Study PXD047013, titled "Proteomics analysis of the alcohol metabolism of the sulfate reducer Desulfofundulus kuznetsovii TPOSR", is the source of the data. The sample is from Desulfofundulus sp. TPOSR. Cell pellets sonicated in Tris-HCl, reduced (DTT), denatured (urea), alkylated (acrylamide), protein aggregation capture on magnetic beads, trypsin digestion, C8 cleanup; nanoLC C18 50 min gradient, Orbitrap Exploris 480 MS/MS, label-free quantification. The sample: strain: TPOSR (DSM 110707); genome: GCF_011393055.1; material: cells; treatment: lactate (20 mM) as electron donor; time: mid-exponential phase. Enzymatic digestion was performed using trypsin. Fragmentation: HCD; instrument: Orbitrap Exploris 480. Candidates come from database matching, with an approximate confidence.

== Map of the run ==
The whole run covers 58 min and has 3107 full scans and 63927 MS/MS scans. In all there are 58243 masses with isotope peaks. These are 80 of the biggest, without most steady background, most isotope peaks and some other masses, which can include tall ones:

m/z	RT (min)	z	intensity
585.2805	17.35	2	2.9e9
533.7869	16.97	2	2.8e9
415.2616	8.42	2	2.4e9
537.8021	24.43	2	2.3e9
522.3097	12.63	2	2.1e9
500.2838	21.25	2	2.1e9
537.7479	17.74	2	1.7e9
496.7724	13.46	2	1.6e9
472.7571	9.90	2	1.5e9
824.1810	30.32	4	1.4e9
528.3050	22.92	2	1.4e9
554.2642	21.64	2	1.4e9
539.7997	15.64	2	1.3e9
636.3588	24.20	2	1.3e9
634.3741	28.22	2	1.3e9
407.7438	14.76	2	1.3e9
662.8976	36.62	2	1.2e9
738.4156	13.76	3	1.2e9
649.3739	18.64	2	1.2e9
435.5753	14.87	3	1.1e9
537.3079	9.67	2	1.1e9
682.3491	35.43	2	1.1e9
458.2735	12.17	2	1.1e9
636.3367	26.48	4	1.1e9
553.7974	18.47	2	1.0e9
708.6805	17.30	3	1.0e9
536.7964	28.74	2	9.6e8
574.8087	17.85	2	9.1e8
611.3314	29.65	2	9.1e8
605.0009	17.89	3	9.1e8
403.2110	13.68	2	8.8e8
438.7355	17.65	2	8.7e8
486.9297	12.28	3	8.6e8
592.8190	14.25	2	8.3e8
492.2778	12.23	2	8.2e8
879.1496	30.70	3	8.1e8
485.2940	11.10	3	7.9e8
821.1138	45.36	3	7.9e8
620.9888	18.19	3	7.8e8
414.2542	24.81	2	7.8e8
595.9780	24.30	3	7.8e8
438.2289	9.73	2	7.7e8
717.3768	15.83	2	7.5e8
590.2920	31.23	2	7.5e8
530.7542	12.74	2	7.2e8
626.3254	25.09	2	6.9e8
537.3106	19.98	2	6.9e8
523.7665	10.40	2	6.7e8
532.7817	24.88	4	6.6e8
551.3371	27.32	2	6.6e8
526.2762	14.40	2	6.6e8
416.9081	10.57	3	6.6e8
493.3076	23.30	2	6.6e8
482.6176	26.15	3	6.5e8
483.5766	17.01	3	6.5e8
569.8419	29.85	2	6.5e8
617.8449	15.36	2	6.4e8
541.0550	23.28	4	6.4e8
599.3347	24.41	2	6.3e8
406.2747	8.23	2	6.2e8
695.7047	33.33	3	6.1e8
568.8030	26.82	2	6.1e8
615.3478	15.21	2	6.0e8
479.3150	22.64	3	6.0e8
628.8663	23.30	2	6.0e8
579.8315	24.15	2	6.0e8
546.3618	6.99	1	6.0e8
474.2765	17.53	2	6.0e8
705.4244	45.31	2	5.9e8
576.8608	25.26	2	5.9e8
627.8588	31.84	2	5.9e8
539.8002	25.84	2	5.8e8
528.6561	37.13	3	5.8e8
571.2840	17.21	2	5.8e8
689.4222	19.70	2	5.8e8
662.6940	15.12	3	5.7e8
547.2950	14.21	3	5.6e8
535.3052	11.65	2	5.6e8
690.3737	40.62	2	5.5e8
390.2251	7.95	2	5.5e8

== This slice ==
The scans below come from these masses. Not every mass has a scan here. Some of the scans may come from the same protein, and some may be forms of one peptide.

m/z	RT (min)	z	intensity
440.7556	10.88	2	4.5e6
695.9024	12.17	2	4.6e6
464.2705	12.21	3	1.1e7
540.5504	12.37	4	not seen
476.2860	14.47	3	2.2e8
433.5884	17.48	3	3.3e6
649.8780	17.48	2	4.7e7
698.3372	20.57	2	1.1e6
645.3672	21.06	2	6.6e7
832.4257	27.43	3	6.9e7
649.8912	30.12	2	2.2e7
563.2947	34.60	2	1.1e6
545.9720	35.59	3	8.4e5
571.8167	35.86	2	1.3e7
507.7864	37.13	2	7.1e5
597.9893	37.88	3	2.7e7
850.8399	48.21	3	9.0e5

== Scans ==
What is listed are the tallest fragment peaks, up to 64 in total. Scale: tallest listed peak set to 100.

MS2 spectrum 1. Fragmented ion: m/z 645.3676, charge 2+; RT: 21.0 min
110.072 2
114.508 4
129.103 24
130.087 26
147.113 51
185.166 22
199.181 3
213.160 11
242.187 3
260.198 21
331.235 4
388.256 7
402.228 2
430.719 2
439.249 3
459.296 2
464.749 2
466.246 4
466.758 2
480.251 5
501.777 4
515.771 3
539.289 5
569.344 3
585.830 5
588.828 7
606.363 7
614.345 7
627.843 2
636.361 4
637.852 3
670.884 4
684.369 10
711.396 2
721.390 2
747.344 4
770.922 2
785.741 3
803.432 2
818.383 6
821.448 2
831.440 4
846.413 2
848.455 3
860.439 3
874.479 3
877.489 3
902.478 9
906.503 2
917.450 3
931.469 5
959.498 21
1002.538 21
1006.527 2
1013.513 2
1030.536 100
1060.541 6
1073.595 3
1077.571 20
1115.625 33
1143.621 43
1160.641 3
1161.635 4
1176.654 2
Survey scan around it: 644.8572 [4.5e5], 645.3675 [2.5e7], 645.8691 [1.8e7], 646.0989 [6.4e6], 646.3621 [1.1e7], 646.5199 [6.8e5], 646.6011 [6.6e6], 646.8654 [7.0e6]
Peaks accounted for: y1 (147.113), y2 (260.198), y3 (331.235), y4 (388.256), y5 (459.296), y6 (606.363), y7 (721.390), y8 (877.489), y8^2+ (439.249), y9 (1006.527), y10 (1077.571), y10^2+ (539.289), y11^2+ (588.828), b2 (213.160), b5 (569.344), b6 (684.369), b7 (831.440), b8 (902.478), b9 (959.498), b9^2+ (480.251), b10 (1030.536), b10^2+ (515.771), b11 (1143.621), y1-H2O (129.103), y1-NH3 (130.087), y2-H2O (242.187), y10-NH3 (1060.541), b10-NH3 (1013.513), a2 (185.166), a8 (874.479), a10 (1002.538), a11 (1115.625), prec-H2O^2+ (636.361)
Top candidate: LVAERDFAGAIK
Assignment confidence: secure, 99%

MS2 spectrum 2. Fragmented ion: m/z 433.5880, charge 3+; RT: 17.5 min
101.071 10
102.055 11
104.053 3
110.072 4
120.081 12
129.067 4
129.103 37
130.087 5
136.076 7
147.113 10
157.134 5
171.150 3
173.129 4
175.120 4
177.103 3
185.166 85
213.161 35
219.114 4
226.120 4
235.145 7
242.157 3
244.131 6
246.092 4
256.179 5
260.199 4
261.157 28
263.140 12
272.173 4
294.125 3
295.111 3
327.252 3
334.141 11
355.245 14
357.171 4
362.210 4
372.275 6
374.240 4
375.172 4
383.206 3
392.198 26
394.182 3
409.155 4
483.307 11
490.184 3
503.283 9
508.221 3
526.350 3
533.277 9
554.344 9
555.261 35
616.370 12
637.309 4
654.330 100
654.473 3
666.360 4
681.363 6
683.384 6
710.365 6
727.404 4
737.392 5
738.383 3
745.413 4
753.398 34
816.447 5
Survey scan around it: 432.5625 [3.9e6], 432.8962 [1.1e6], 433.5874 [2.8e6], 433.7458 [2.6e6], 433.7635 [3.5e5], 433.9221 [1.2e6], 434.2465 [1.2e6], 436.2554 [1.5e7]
Peaks accounted for: y1 (147.113), y2 (260.199), y3 (374.240), y4 (503.283), y5 (616.370), y6 (745.413), y7 (816.447), b2 (256.179), b3 (355.245), b4 (483.307), b4^2+ (242.157), b5 (554.344), b6 (683.384), y1-H2O (129.103), y1-NH3 (130.087), y6-H2O (727.404), b2-NH3^2+ (120.081), b6-NH3 (666.360), a3 (327.252), a5 (526.350), immonium Q (101.071), immonium E (102.055)
Top candidate: RVVQAEIENLK
Assignment confidence: secure, 99%

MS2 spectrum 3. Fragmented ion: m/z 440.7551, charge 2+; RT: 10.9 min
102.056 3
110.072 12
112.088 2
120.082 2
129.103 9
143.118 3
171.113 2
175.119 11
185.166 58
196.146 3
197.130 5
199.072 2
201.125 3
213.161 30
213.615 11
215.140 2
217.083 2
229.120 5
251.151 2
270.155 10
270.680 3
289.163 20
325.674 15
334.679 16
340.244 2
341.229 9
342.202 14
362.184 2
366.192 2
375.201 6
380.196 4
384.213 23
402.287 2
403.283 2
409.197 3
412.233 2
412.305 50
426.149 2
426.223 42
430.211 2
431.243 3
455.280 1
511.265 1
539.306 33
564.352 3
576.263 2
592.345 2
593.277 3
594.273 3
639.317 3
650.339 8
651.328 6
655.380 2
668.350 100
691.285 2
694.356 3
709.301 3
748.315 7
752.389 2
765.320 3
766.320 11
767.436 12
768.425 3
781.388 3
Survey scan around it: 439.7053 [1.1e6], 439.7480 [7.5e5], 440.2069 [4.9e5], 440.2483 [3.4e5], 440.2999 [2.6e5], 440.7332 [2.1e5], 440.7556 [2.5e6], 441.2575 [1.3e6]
Peaks accounted for: y1 (175.119), y3 (289.163), y4 (426.223), y4^2+ (213.615), y5 (539.306), y5^2+ (270.155), y6 (668.350), y6^2+ (334.679), y7^2+ (384.213), b2 (213.161), b3 (342.202), b5 (592.345), y4-NH3 (409.197), y6-H2O (650.339), y6-NH3 (651.328), y6-H2O^2+ (325.674), a2 (185.166), a5 (564.352), internal VE-CO (201.125), internal VE (229.120), internal LH (251.151), internal ELH-H2O (362.184), internal ELH (380.196), immonium E (102.056), immonium H (110.072), immonium R-NH3 (112.088)
Top candidate: LVELHGGR
Assignment confidence: uncertain, 50%
Other contenders: IVELHGGR (uncertain, 50%)
I/L variants: identical fragment masses.

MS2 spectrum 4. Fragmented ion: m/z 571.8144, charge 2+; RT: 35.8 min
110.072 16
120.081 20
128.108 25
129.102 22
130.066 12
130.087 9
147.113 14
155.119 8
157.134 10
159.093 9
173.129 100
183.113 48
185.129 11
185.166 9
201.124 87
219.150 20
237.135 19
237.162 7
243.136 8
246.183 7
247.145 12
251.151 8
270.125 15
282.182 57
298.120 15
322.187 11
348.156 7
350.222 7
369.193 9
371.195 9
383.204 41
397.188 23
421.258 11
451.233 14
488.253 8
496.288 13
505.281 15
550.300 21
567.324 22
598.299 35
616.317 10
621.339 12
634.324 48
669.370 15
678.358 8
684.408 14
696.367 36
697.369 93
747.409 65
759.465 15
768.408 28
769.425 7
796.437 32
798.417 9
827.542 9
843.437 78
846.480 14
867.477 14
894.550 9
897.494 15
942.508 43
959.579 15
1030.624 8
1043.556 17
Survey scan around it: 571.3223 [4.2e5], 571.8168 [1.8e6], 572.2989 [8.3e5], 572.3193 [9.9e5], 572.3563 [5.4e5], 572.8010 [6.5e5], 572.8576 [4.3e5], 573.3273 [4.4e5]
Peaks accounted for: y4 (383.204), y5 (496.288), y6 (567.324), y7 (696.367), y8 (843.437), y9 (942.508), y10 (1043.556), b2 (201.124), b8 (897.494), y7-H2O (678.358), b2-H2O (183.113), b3-H2O (282.182), a2 (173.129), internal AL-CO (157.134), internal AL (185.129), internal VF-CO (219.150), internal HV (237.135), internal VF (247.145), internal LH (251.151), internal ALH (322.187), internal FEA (348.156), internal LHV (350.222), internal ALHV (421.258), internal EALH (451.233), immonium H (110.072), immonium F (120.081)
Top candidate: VTVFEALHVAG
Assignment confidence: secure, 99%

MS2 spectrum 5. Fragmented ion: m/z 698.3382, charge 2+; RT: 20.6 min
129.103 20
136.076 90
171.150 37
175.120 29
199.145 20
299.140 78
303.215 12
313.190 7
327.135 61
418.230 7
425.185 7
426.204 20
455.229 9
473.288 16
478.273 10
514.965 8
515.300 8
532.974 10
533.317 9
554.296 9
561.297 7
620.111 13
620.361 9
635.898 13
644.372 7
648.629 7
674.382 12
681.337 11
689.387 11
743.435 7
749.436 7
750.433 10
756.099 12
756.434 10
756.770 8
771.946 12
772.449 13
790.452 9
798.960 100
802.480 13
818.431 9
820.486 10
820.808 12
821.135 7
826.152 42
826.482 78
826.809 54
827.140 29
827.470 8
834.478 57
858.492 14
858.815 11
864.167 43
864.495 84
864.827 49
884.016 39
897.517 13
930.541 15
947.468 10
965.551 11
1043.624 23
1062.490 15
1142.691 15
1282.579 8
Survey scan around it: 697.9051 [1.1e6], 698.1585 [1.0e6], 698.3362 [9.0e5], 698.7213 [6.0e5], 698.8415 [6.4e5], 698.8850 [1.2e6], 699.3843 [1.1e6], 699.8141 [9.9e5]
Peaks accounted for: y4 (418.230), y7 (689.387), y8 (818.431), y9 (947.468), y10 (1062.490), y12 (1282.579), y1-H2O (129.103), immonium Y (136.076)
Top candidate: LGYDEETAVAEAK
Assignment confidence: probable, 90%

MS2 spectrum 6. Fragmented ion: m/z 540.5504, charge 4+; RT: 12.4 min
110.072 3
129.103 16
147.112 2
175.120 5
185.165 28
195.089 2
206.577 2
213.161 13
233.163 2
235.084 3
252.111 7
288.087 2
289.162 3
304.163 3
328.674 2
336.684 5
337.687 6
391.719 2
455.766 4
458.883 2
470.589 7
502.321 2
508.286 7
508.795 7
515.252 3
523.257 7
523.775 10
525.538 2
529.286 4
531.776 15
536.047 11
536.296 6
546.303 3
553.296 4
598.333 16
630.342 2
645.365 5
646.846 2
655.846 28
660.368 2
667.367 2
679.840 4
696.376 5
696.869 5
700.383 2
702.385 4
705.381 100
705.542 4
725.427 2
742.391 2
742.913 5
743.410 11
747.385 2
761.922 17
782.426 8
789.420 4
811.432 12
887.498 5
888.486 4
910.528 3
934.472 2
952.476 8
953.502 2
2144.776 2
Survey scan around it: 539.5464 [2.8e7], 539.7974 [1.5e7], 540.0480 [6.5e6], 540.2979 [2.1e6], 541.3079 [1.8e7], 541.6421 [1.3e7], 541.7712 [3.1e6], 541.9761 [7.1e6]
Peaks accounted for: none made
Top candidate: unknown

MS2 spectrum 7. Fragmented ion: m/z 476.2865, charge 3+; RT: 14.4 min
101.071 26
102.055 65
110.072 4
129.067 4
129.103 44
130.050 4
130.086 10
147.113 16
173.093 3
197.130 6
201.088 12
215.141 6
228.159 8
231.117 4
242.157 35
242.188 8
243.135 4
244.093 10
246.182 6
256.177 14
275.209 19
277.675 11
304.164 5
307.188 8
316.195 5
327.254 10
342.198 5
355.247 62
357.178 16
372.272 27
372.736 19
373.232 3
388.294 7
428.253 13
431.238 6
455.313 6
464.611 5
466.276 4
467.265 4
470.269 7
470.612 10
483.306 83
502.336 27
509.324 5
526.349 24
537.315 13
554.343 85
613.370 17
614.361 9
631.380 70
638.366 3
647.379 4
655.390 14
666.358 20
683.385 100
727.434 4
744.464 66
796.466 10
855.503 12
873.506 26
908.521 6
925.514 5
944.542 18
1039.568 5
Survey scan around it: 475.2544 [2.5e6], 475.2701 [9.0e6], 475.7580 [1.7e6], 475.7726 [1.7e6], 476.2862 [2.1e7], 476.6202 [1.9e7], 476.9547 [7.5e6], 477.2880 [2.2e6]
Compared with scan 2, this peptide measures about 128.10 Da heavier. Recurring here: that scan's b2, b3, b4, b4^2+, b5, b6 and y1. Shifted by that mass: that scan's y2 to 388.294 (y3 here), y3 to 502.336 (y4 here), y4 to 631.380 (y5 here), y5 to 744.464 (y6 here), y6 to 873.506 (y7 here).
Peaks accounted for: y1 (147.113), y2 (275.209), y3 (388.294), y4 (502.336), y5 (631.380), y5^2+ (316.195), y6 (744.464), y6^2+ (372.736), y7 (873.506), y8 (944.542), b2 (256.177), b3 (355.247), b4 (483.306), b4^2+ (242.157), b5 (554.343), b5^2+ (277.675), b6 (683.385), b6^2+ (342.198), b7 (796.466), b8 (925.514), y1-H2O (129.103), y1-NH3 (130.086), y5-H2O (613.370), y5-H2O^2+ (307.188), y6-NH3 (727.434), y7-H2O (855.503), y7-H2O^2+ (428.253), b4-NH3 (466.276), b5-NH3 (537.315), b6-NH3 (666.358), a3 (327.254), a4 (455.313), a5 (526.349), a6 (655.390), prec-NH3^3+ (470.612), internal AE-CO (173.093), internal AE (201.088), internal EI-CO (215.141), internal LK (242.188), internal EI (243.135), internal EN (244.093), internal IEN (357.178), immonium Q (101.071), immonium E (102.055)
Top candidate: RVVQAEIENLKK
Assignment confidence: secure, 99%

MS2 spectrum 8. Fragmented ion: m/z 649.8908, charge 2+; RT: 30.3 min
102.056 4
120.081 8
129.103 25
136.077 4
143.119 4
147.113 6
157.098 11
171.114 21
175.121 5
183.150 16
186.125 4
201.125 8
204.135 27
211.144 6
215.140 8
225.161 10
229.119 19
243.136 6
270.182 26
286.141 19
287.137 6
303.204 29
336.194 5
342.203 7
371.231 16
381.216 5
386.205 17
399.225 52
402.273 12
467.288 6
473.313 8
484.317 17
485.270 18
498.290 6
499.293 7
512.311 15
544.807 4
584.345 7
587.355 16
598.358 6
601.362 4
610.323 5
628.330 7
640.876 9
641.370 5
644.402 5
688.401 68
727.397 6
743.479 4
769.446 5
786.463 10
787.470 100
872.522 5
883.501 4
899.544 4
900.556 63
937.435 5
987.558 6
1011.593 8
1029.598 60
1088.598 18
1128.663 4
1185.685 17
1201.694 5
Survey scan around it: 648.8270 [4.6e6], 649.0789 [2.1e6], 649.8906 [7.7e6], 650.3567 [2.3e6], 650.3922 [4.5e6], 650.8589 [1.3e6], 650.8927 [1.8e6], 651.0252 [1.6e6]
Peaks accounted for: y1 (147.113), y2 (204.135), y3 (303.204), y4 (402.273), y5 (473.313), y6 (587.355), y7 (688.401), y8 (787.470), y9 (900.556), y10 (1029.598), y11 (1128.663), y12 (1185.685), b2 (171.114), b3 (270.182), b4 (399.225), b5 (512.311), y1-H2O (129.103), y2-H2O (186.125), y7-NH3^2+ (336.194), y10-H2O (1011.593), y12-H2O^2+ (584.345), b4-H2O (381.216), a2 (143.119), a4 (371.231), a5 (484.317), internal GV (157.098), internal VT (201.125), internal EI-CO (215.140), internal VE (229.119), internal EI (243.136), internal GVE (286.141), internal TNA (287.137), internal VEI (342.203), internal VTNA (386.205), immonium E (102.056)
Top candidate: LGVEIVTNAVVGK
Assignment confidence: secure, 99%

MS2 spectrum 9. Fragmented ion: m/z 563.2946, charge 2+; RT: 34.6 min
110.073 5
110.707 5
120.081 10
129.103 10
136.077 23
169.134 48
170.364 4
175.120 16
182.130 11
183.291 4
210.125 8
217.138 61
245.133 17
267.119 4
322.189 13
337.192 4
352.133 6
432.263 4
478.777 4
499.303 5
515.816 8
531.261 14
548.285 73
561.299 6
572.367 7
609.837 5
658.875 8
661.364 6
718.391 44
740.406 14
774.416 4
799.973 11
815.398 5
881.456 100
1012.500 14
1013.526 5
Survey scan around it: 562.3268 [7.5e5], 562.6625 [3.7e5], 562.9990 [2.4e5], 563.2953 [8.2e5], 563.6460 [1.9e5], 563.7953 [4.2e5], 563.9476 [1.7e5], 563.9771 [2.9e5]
Peaks accounted for: y1 (175.120), y2 (322.189), y4 (548.285), y5 (661.364), y6 (718.391), y7 (881.456), y8 (1012.500), b2 (245.133), y4-NH3 (531.261), a2 (217.138), internal MYG (352.133), immonium F (120.081), immonium Y (136.077)
Top candidate: LMYGIPEFR
Assignment confidence: secure, 99%

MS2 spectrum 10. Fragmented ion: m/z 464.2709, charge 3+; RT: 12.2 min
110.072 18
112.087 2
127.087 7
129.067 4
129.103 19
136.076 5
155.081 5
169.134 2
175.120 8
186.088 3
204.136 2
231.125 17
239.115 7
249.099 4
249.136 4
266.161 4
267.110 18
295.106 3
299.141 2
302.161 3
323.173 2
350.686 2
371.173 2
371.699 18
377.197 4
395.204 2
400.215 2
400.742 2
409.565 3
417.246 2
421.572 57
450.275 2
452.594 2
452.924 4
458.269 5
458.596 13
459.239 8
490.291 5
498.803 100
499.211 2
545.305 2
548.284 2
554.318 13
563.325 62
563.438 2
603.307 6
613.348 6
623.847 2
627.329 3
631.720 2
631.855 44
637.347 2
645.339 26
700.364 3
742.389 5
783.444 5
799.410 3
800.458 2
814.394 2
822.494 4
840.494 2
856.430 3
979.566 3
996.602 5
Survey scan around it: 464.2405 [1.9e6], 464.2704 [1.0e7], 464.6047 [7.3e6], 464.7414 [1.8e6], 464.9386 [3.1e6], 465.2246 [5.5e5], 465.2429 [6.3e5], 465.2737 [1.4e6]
Peaks accounted for: y1 (175.120), y3 (417.246), y7^2+ (400.742), y8^2+ (450.275), y9 (996.602), y9^2+ (498.803), y10^2+ (563.325), y11^2+ (631.855), y11^3+ (421.572), b2 (266.161), b3 (395.204), y3-NH3 (400.215), y5-NH3 (613.348), y7-NH3 (783.444), y9-NH3 (979.566), y9-NH3^2+ (490.291), y10-H2O^2+ (554.318), b2-NH3 (249.136), b3-H2O (377.197), prec-H2O^3+ (458.269), prec-NH3^3+ (458.596), internal HE-CO (239.115), internal HE-H2O (249.099), internal HE (267.110), immonium H (110.072), immonium R-NH3 (112.087)
Top candidate: KHEPVGIGRLER
Assignment confidence: secure, 99%

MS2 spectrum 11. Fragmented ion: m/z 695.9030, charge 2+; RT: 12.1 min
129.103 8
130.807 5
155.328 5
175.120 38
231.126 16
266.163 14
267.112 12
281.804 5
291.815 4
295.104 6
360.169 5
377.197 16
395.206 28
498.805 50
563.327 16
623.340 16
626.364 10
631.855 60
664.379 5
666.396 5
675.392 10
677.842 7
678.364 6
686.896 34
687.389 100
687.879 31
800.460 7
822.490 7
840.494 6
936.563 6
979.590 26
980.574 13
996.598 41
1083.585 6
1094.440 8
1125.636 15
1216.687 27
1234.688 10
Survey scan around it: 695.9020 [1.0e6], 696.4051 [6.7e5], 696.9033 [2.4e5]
The same neutral mass as scan 10, at another charge and at about the same time. The peaks in common include scan 10's b2, b3, y1, y9, y9^2+, y10^2+ and y11^2+.
Peaks accounted for: y1 (175.120), y9 (996.598), y9^2+ (498.805), y10 (1125.636), y10^2+ (563.327), y11^2+ (631.855), b2 (266.163), b3 (395.206), b11 (1216.687), y11-NH3^2+ (623.340), b3-H2O (377.197), prec-H2O^2+ (686.896), prec-NH3^2+ (687.389), internal HE (267.112)
Top candidate: KHEPVGIGRLER
Assignment confidence: probable, 90%

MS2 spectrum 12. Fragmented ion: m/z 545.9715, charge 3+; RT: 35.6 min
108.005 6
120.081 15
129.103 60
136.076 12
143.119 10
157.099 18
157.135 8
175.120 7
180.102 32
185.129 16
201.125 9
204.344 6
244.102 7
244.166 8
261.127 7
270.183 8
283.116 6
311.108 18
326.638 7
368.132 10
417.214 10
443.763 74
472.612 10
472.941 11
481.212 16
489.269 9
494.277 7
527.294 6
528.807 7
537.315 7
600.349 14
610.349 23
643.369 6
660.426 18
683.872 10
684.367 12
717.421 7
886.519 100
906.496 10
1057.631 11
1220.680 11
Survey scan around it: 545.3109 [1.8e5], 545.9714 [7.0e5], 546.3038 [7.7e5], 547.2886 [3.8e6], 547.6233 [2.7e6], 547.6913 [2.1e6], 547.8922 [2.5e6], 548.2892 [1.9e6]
Peaks accounted for: y2 (244.166), y5 (660.426), y7 (886.519), y7^2+ (443.763), y9^2+ (528.807), y10^2+ (610.349), y11^2+ (683.872), b2 (157.099), b3 (270.183), b4 (417.214), a2 (129.103), internal LM[Oxidation] (261.127), internal M[Oxidation]Y (311.108), internal M[Oxidation]YG (368.132), internal LM[Oxidation]YG (481.212), immonium F (120.081), immonium Y (136.076)
Top candidate: GVLM[Oxidation]YGIPEFRLPK
Assignment confidence: secure, 99%

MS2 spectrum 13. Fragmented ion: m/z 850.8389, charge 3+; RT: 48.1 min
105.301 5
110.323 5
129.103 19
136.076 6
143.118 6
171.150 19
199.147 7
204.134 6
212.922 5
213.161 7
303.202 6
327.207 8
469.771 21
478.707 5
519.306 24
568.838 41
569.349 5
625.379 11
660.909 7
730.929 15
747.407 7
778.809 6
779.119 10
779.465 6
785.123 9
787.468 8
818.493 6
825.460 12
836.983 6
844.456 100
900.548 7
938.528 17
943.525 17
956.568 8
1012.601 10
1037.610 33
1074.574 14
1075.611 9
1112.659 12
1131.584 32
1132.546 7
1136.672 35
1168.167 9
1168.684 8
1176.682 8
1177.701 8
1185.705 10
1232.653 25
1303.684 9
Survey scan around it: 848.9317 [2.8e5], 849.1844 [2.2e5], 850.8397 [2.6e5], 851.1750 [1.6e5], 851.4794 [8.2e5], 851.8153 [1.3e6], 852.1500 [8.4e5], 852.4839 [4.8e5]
Compared with scan 8, this peptide measures about 1251.73 Da heavier. The peaks in common include that scan's y2, y3, y8, y9 and y12.
Peaks accounted for: y2 (204.134), y3 (303.202), y8 (787.468), y9 (900.548), y12 (1185.705), y19^2+ (1012.601), y21^2+ (1112.659), y22^2+ (1176.682), b2 (199.147), b3 (327.207), y1-H2O (129.103), y22-NH3^2+ (1168.167), a2 (171.150)
Top candidate: VVQAEIENLKKLGVEIVTNAVVGK
Assignment confidence: probable, 90%

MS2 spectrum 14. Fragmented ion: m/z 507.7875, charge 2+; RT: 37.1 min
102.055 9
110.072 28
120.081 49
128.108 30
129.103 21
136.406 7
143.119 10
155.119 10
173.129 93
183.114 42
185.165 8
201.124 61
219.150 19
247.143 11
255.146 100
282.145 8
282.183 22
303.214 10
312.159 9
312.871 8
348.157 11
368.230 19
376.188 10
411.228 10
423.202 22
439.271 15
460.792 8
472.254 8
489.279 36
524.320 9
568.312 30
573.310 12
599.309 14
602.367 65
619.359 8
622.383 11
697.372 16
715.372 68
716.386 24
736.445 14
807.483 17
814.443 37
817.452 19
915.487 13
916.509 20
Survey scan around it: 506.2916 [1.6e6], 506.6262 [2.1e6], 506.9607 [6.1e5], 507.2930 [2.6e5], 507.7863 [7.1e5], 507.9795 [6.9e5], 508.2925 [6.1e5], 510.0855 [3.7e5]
Relative to scan 4, this peptide measures about 128.05 Da lighter. Recurring here: scan 4's b2. Shifted by that mass: that scan's y4 to 255.146 (y2 here), y5 to 368.230 (y3 here), y6 to 439.271 (y4 here), y7 to 568.312 (y5 here), y8 to 715.372 (y6 here).
Peaks accounted for: y2 (255.146), y3 (368.230), y4 (439.271), y5 (568.312), y6 (715.372), y7 (814.443), y8 (915.487), b2 (201.124), y6-H2O (697.372), b2-H2O (183.114), b3-H2O (282.183), a2 (173.129), internal VF-CO (219.150), internal VF (247.143), internal FEA (348.157), internal VFE (376.188), immonium E (102.055), immonium H (110.072), immonium F (120.081)
Top candidate: VTVFEALHV
Assignment confidence: secure, 99%

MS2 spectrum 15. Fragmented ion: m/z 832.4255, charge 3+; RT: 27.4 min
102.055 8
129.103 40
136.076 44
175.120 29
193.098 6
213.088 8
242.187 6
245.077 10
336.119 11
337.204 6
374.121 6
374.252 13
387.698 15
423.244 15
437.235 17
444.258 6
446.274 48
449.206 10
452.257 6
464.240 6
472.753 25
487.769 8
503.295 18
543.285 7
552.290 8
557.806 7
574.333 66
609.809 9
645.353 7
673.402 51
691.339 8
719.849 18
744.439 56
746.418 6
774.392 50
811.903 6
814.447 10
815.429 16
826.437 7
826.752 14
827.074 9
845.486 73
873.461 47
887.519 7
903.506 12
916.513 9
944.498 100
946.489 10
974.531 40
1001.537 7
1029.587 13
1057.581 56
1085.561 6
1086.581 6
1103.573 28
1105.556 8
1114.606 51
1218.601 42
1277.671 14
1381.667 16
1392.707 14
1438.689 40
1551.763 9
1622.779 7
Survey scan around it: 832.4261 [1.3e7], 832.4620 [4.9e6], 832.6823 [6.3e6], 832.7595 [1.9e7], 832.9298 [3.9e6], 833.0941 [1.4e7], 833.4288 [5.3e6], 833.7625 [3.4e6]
Peaks accounted for: y1 (175.120), y3 (374.252), y4 (503.295), y5 (574.333), y6 (673.402), y6^2+ (337.204), y7 (744.439), y8 (845.486), y8^2+ (423.244), y9 (974.531), y9^2+ (487.769), y10 (1103.573), y10^2+ (552.290), y11 (1218.601), y11^2+ (609.809), y12 (1381.667), y12^2+ (691.339), y13 (1438.689), y13^2+ (719.849), y14 (1551.763), y15^2+ (811.903), b5 (645.353), b6 (774.392), b6^2+ (387.698), b7 (873.461), b7^2+ (437.235), b8 (944.498), b8^2+ (472.753), b9 (1057.581), b10 (1114.606), b10^2+ (557.806), b11 (1277.671), b12 (1392.707), y10-H2O (1085.561), y10-H2O^2+ (543.285), b8-NH3^2+ (464.240), a9 (1029.587), prec-NH3^3+ (826.752), internal DE (245.077), internal GYD (336.119), internal DEE (374.121), internal LGYD (449.206), immonium E (102.055), immonium Y (136.076)
Top candidate: IRNFNEVALGYDEETAVAEAKR
Assignment confidence: secure, 99%

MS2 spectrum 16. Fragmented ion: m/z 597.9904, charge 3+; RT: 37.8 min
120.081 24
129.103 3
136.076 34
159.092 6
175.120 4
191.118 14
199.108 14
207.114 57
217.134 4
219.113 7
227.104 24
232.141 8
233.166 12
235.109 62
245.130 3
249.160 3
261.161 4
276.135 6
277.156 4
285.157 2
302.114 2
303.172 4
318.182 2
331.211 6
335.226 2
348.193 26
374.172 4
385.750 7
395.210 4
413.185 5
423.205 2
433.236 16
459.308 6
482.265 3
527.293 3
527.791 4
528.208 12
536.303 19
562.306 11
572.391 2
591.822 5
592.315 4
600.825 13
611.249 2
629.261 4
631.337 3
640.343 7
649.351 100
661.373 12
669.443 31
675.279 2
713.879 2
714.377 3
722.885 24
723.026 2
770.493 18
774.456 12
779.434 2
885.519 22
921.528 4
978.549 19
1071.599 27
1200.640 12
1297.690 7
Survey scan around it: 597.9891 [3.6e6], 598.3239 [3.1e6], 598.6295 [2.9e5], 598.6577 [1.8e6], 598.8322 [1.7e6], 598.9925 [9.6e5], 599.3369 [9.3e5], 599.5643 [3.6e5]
Peaks accounted for: y1 (175.120), y2 (232.141), y3 (331.211), y4 (459.308), y5 (572.391), y6 (669.443), y6^2+ (335.226), y7 (770.493), y7^2+ (385.750), y8 (885.519), y9 (1071.599), y9^2+ (536.303), y10 (1200.640), y10^2+ (600.825), y11 (1297.690), y11^2+ (649.351), y12^2+ (722.885), y13^2+ (779.434), b2 (235.109), b3 (348.193), b5 (592.315), y9-H2O^2+ (527.293), y9-NH3^2+ (527.791), y10-H2O^2+ (591.822), y11-H2O^2+ (640.343), y12-H2O^2+ (713.879), y12-NH3^2+ (714.377), a2 (207.114), internal TP (199.108), internal FP-CO (217.134), internal PE (227.104), internal LF-CO (233.166), internal FP (245.130), internal YL-CO (249.160), internal LF (261.161), internal YL (277.156), internal WD (302.114), internal FPE (374.172), internal PEW (413.185), internal PEWD (528.208), internal PEWDT (629.261), immonium F (120.081), immonium Y (136.076), immonium W (159.092)
Top candidate: AYLFPEWDTPIKVGR
Assignment confidence: secure, 99%
Looks chimeric with: AFGFLVGQVMK/2 at m/z 598.83, with b2 (219.113), b3 (276.135), b4 (423.205), y5 (562.306), y6 (661.373), y7 (774.456), y8 (921.528), y9 (978.549)

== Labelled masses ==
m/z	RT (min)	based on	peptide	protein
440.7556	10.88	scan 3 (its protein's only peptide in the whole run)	LVELHGGR (I or L uncertain)	histidine kinase (A0A6N7IMK1) (rests on one peptide)
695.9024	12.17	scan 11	KHEPVGIGRLER	Glutamate synthase (NADPH/NADH) small chain (A0A1M6I5E3)
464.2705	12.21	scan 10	KHEPVGIGRLER	Glutamate synthase (NADPH/NADH) small chain (A0A1M6I5E3)
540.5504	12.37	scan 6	unknown	-
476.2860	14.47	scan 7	RVVQAEIENLKK	Glutamate synthase (NADPH/NADH) small chain (A0A1M6I5E3)
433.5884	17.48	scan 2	RVVQAEIENLK	Glutamate synthase (NADPH/NADH) small chain (A0A1M6I5E3)
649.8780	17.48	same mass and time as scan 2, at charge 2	RVVQAEIENLK	Glutamate synthase (NADPH/NADH) small chain (A0A1M6I5E3)
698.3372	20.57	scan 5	LGYDEETAVAEAK	Glutamate synthase (NADPH/NADH) small chain (A0A1M6I5E3)
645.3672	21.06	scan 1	LVAERDFAGAIK	Glutamate synthase (NADPH/NADH) small chain (A0A1M6I5E3)
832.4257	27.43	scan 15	IRNFNEVALGYDEETAVAEAKR	Glutamate synthase (NADPH/NADH) small chain (A0A1M6I5E3)
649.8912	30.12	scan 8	LGVEIVTNAVVGK	Glutamate synthase (NADPH/NADH) small chain (A0A1M6I5E3)
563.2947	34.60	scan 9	LMYGIPEFR	Glutamate synthase (NADPH/NADH) small chain (A0A1M6I5E3)
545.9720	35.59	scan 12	GVLM[Oxidation]YGIPEFRLPK	Glutamate synthase (NADPH/NADH) small chain (A0A1M6I5E3)
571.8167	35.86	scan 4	VTVFEALHVAG	Glutamate synthase (NADPH/NADH) small chain (A0A1M6I5E3)
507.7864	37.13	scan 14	VTVFEALHV	Glutamate synthase (NADPH/NADH) small chain (A0A1M6I5E3)
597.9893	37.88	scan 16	AYLFPEWDTPIKVGR	Glutamate synthase (NADPH/NADH) small chain (A0A1M6I5E3)
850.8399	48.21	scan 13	VVQAEIENLKKLGVEIVTNAVVGK	Glutamate synthase (NADPH/NADH) small chain (A0A1M6I5E3)

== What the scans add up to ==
- Scans 1, 2, 4, 5, 7, 8, 9, 10, 11, 12, 13, 14, 15 and 16: 13 peptides of Glutamate synthase (NADPH/NADH) small chain (SAMN02745219_02206, A0A1M6I5E3, Desulfofundulus thermosubterraneus). These scans cover residues 23-44, 69-80, 111-122, 169-218 and 271-285 of its 469 residues.